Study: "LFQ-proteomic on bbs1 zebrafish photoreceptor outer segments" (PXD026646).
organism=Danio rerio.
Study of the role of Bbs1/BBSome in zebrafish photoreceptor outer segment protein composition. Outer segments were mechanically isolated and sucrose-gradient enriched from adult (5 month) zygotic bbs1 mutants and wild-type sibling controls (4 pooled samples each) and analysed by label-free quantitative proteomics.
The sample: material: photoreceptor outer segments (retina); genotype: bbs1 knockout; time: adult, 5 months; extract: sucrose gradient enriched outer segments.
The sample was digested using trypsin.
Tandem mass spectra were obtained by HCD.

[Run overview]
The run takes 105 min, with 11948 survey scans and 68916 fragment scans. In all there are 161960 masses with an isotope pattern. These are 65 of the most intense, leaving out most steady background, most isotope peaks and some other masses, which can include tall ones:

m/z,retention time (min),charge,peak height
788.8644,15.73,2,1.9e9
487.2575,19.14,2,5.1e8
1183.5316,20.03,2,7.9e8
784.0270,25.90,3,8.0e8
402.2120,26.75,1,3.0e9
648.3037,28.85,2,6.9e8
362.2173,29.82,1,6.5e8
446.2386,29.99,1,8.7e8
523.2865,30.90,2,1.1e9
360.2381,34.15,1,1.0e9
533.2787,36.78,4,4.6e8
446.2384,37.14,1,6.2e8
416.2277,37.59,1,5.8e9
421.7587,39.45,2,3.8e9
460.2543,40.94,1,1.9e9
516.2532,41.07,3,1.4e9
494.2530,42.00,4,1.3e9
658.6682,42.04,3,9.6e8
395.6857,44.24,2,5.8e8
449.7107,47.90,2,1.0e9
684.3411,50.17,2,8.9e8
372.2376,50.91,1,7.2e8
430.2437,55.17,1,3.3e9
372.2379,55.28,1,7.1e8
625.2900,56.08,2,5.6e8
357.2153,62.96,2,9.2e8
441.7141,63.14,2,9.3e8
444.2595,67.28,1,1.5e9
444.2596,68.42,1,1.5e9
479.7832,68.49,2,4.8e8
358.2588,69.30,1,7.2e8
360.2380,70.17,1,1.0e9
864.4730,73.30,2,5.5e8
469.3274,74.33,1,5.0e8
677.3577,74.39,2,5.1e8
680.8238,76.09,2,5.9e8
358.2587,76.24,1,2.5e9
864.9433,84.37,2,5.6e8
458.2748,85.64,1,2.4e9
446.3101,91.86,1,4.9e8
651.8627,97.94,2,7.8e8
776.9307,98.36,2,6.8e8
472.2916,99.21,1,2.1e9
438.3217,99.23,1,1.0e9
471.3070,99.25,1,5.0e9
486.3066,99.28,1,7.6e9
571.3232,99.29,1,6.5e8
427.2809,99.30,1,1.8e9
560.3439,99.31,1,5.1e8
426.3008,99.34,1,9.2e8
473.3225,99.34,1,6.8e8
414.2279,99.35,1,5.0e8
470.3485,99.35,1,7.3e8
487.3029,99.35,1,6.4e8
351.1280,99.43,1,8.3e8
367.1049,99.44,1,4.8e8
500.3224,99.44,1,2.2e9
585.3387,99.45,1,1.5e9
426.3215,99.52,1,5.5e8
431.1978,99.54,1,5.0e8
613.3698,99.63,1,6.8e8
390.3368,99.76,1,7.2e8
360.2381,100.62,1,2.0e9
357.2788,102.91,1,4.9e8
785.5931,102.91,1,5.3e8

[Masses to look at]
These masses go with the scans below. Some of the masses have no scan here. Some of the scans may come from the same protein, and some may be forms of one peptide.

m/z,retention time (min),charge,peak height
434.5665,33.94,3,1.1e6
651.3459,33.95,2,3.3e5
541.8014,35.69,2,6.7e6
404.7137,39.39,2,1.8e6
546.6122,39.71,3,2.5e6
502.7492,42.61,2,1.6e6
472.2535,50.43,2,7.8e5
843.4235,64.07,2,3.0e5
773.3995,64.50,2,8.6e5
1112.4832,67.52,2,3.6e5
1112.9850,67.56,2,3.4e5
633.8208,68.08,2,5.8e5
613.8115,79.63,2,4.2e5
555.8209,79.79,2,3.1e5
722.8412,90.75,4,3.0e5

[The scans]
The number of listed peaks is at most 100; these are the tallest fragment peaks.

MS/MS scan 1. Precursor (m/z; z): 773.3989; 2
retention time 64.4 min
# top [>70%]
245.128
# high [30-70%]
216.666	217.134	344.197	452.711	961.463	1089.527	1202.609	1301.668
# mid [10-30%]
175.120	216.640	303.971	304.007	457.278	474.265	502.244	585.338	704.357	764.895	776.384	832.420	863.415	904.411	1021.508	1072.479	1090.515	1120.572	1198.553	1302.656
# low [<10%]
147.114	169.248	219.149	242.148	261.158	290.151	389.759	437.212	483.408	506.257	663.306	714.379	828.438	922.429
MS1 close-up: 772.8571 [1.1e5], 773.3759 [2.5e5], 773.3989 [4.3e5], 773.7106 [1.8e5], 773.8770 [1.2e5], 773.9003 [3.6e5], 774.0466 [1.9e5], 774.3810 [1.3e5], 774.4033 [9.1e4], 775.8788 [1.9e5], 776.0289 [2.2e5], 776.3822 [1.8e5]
Ranked matches:
- PFVLQEQTEAIDR: 99%
Source protein: 3-hydroxyisobutyryl-CoA hydrolase, mitochondrial (hibch, Q58EB4)
Annotation: 245.128 = b2, 344.197 = b3, 1202.609 = y10, 1089.527 = y9, 961.463 = y8, 1301.668 = y11, 217.134 = a2, 832.420 = y7, 175.120 = y1, 457.278 = b4, 1072.479 = y9-NH3, 585.338 = b5, 704.357 = y6, 474.265 = y4, 764.895 = parent-NH3++, 242.148 = int. LQ, 290.151 = y2, 714.379 = b6

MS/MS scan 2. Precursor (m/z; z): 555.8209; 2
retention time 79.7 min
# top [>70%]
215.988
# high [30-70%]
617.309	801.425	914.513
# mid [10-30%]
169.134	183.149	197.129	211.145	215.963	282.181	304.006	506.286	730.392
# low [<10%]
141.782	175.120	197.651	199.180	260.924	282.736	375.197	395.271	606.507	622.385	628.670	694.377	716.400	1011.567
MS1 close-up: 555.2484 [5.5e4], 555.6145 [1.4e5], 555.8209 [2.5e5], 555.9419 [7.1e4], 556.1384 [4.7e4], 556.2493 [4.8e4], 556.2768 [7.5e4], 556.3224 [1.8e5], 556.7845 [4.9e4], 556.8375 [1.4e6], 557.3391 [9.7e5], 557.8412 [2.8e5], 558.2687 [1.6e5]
Ranked matches:
- VPIALPDMVR: 99%
Source protein: Spermatogenesis-associated protein 20 isoform X1 (spata20, A0AC58GY31)
Annotation: 617.309 = y5, 801.425 = y7, 914.513 = y8, 506.286 = y9++, 183.149 = int. PI-CO, 282.181 = int. PIA, 197.129 = b2, 211.145 = int. PI, 169.134 = a2, 730.392 = y6, 1011.567 = y9, 175.120 = y1

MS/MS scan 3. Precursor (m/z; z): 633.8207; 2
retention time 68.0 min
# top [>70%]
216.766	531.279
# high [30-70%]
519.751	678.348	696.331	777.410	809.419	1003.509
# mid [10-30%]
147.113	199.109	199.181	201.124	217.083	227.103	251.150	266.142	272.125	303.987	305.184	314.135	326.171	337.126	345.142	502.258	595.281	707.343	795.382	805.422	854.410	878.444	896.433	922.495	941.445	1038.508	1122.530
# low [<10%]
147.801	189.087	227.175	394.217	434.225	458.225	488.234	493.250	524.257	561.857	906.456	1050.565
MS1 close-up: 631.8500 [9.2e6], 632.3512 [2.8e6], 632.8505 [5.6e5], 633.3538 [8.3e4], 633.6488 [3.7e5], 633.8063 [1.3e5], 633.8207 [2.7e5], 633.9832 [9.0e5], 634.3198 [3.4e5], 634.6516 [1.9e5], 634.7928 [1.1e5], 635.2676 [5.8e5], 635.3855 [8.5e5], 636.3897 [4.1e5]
Ranked matches:
- SEQLLTAFSDR: 99%
Source protein: Spermatogenesis-associated protein 20 isoform X1 (spata20, A0AC58GY31)
Annotation: 696.331 = y6, 809.419 = y7, 922.495 = y8, 345.142 = b3, 217.083 = b2, 595.281 = y5, 1050.565 = y9, 524.257 = y4, 458.225 = b4, 189.087 = a2

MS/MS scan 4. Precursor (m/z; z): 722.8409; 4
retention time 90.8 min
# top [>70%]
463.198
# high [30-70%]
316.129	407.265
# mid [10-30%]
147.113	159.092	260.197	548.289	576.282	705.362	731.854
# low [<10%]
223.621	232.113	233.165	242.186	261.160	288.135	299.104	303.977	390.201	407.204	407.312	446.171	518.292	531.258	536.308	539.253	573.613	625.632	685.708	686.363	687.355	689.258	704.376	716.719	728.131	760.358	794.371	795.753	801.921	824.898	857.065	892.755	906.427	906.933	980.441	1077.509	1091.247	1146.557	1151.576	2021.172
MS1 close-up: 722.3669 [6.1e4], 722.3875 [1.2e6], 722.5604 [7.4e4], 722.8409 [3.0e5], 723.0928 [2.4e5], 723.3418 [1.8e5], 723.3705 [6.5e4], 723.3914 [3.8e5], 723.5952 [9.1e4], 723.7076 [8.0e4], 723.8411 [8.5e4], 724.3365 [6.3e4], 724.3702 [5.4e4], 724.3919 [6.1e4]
Ranked matches:
- SSYLLQHAHNPVDWYPWGQEAFDK: 90%
Source protein: Spermatogenesis-associated protein 20 isoform X1 (spata20, A0AC58GY31)
Annotation: 576.282 = b10++, 159.092 = imm W, 731.854 = b13++, 147.113 = y1, 539.253 = y9++, 794.371 = y7, 1077.509 = y9, 906.933 = b15++ M+1, 824.898 = b14++, 980.441 = y8, 232.113 = y4-NH3++, 1151.576 = b10, 906.427 = b15++

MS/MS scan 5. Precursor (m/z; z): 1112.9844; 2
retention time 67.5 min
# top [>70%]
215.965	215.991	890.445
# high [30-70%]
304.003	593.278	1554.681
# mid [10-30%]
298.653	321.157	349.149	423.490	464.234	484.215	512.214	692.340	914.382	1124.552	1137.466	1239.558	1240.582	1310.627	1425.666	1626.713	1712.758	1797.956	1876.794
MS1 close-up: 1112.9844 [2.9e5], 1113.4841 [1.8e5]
Ranked matches:
- SGGFYSAEDADSFPTVESTEK isolated at M+1: 99%
Source protein: Spermatogenesis-associated protein 20 isoform X1 (spata20, A0AC58GY31)
Annotation: 890.445 = y8, 1554.681 = y14, 593.278 = y5, 1239.558 = y11, 464.234 = y4, 1310.627 = y12, 1712.758 = y16, 321.157 = a4, 1425.666 = y13, 1124.552 = y10, 692.340 = y6, 349.149 = b4, 512.214 = b5

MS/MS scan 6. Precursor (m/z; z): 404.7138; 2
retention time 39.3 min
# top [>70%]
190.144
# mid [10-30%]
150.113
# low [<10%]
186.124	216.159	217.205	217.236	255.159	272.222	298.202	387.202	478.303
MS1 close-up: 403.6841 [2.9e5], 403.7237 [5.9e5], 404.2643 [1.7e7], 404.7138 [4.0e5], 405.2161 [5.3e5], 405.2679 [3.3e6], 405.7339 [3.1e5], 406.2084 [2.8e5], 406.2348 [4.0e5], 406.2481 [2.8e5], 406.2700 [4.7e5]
Ranked matches:
- DGSAFALK: 60%
Source protein: 3-hydroxyisobutyryl-CoA hydrolase, mitochondrial (hibch, Q58EB4), if the peptide is right
Annotation: 478.303 = y4

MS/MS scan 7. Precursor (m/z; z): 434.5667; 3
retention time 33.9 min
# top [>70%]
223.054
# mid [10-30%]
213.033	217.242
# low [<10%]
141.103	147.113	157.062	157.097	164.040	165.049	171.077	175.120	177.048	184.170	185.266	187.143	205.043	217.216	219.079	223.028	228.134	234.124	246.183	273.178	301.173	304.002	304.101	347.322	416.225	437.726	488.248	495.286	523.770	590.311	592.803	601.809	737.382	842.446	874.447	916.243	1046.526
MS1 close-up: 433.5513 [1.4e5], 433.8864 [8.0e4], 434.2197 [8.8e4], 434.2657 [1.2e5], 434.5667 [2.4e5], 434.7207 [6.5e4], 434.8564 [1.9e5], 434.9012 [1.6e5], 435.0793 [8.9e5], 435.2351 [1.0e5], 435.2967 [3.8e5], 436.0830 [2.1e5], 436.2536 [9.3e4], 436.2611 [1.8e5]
Ranked matches:
- VGVATHFVQSEK: 99%
Source protein: 3-hydroxyisobutyryl-CoA hydrolase, mitochondrial (hibch, Q58EB4)
Annotation: 601.809 = y11++, 437.726 = y7++, 147.113 = y1, 737.382 = y6, 523.770 = y9++, 874.447 = y7, 488.248 = y8++, 157.097 = b2, 592.803 = y11-H2O++, 590.311 = y5, 1046.526 = y9

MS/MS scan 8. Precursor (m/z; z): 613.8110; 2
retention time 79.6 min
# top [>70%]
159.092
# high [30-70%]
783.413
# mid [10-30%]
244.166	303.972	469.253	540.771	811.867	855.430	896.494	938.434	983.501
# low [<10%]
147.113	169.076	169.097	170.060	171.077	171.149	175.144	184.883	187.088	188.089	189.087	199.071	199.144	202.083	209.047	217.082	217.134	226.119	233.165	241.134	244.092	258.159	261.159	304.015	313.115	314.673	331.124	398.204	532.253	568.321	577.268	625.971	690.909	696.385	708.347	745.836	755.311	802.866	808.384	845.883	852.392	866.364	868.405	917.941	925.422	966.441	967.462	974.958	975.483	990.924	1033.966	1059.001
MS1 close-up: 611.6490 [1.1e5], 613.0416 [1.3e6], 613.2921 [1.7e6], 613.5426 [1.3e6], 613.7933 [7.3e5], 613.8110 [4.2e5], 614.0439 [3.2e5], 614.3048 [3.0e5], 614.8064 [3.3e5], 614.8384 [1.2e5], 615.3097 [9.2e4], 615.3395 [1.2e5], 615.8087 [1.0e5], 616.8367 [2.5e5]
Ranked matches:
- AGDSLSQVFFR: 95%
Source protein: a variant or close relative of 3-hydroxyisobutyryl-CoA hydrolase, mitochondrial (hibch, Q58EB4)
Annotation: 783.413 = y6, 540.771 = y9-H2O++, 896.494 = y7, 469.253 = y3, 568.321 = y4, 244.092 = b3, 331.124 = b4, 313.115 = b4-H2O, 696.385 = y5

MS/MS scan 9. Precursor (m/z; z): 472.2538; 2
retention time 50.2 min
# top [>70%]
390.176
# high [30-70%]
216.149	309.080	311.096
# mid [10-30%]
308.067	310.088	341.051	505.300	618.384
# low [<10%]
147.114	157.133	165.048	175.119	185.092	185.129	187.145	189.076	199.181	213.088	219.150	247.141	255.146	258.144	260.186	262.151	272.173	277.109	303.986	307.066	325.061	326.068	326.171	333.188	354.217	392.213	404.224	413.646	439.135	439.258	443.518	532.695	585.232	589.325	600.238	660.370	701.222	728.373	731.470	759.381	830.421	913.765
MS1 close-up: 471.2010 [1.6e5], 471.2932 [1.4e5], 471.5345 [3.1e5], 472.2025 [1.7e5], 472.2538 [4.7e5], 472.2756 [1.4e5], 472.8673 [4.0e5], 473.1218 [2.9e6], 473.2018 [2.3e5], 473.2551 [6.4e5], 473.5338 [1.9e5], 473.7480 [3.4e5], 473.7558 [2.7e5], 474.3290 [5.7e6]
Ranked matches:
- LPDWVASR: 65%
Source protein: Integrase catalytic domain-containing protein (LOC101886504, A0A8M6YVH0), if the peptide is right
Annotation: 333.188 = y3, 326.171 = b3, 175.119 = y1, 830.421 = y7, 262.151 = y2
Further peaks fit a co-eluting peptide: DPLLIGSTK (2+), giving 147.114 = y1, 213.088 = b2, 392.213 = y4, 439.258 = b4, 505.300 = y5, 618.384 = y6, 731.470 = y7

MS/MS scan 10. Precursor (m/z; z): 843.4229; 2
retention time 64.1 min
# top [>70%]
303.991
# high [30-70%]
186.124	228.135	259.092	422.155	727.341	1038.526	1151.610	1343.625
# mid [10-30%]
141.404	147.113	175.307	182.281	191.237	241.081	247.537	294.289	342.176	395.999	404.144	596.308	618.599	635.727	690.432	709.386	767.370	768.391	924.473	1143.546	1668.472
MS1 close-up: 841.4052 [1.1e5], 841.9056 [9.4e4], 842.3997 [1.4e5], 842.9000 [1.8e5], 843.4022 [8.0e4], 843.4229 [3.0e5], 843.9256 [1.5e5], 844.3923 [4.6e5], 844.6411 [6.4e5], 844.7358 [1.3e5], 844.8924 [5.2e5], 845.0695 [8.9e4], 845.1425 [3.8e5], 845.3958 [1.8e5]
Ranked matches:
- EEYILNNTIGTYQK: 99%
Source protein: 3-hydroxyisobutyryl-CoA hydrolase, mitochondrial (hibch, Q58EB4)
Annotation: 1038.526 = y9, 1151.610 = y10, 259.092 = b2, 422.155 = b3, 404.144 = b3-H2O, 596.308 = y5, 709.386 = y6, 241.081 = b2-H2O, 924.473 = y8, 342.176 = int. LNN, 147.113 = y1

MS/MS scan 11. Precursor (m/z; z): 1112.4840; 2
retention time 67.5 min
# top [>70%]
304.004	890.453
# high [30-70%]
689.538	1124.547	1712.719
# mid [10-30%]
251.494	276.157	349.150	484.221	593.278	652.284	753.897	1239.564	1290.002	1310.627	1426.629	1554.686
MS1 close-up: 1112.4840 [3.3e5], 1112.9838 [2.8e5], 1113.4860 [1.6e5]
Ranked matches:
- SGGFYSAEDADSFPTVESTEK: 90%
Source protein: Spermatogenesis-associated protein 20 isoform X1 (spata20, A0AC58GY31)
Annotation: 890.453 = y8, 1124.547 = y10, 1712.719 = y16, 1239.564 = y11, 593.278 = y5, 1554.686 = y14, 1310.627 = y12, 652.284 = b7-H2O, 349.150 = b4, 276.157 = y2

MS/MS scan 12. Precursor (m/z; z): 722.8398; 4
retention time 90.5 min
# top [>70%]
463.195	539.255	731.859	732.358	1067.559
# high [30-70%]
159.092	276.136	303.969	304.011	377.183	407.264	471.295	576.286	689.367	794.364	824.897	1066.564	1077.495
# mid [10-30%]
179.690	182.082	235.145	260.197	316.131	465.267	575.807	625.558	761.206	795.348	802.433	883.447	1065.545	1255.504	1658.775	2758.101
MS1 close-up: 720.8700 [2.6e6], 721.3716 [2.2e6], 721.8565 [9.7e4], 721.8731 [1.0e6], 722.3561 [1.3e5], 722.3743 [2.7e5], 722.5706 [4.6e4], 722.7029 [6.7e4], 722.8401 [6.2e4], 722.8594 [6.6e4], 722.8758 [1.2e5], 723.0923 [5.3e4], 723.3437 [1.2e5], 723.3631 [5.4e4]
The same precursor as scan 4 and at about the same time. Shared peaks include scan 4's b10++, b13++, b14++, y7, y9 and y9++.
Ranked matches:
- SSYLLQHAHNPVDWYPWGQEAFDK: 60%
Source protein: Spermatogenesis-associated protein 20 isoform X1 (spata20, A0AC58GY31), if the peptide is right
Annotation: 732.358 = b13++ M+1, 539.255 = y9++, 731.859 = b13++, 794.364 = y7, 1077.495 = y9, 576.286 = b10++, 159.092 = imm W, 824.897 = b14++

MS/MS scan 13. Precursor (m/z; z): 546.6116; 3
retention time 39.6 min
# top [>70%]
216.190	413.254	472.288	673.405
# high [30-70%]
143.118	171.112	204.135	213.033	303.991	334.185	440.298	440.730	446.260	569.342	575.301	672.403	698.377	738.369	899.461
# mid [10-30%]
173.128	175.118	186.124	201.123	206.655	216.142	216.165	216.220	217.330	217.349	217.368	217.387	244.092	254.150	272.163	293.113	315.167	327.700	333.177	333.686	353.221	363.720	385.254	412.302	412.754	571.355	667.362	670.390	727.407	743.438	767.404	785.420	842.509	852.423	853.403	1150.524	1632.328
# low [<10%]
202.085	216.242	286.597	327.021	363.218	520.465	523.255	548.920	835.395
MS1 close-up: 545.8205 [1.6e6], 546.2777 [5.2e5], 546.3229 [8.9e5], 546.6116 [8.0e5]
Ranked matches: unidentified

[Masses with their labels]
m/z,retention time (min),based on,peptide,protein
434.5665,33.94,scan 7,VGVATHFVQSEK,hibch
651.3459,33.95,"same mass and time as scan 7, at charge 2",VGVATHFVQSEK,hibch
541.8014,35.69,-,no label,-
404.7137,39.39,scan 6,DGSAFALK (uncertain),"hibch, if the peptide is right"
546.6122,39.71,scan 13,no label,-
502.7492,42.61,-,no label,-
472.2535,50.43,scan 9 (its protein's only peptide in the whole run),LPDWVASR (uncertain),"Integrase catalytic domain-containing protein (A0A8M6YVH0), if the peptide is right (rests on one peptide)"
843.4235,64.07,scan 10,EEYILNNTIGTYQK,hibch
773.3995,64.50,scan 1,PFVLQEQTEAIDR,hibch
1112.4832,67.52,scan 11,SGGFYSAEDADSFPTVESTEK,spata20
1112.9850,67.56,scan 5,SGGFYSAEDADSFPTVESTEK isolated at M+1,spata20
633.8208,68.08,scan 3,SEQLLTAFSDR,spata20
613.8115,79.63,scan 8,AGDSLSQVFFR,a variant or close relative of hibch
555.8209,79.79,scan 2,VPIALPDMVR,spata20
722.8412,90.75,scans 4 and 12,SSYLLQHAHNPVDWYPWGQEAFDK,spata20

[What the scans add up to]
- Scans 1, 7, 8 and 10: 4 peptides of 3-hydroxyisobutyryl-CoA hydrolase, mitochondrial (hibch, Q58EB4) or of its close relatives. Scan 6 may belong here too.
- Scans 2, 3, 4, 5 and 11: 4 peptides of Spermatogenesis-associated protein 20 isoform X1 (spata20, A0AC58GY31). These scans cover residues 102-125, 408-428, 701-711 and 715-724 of its 818 residues. Scan 12 may belong here too.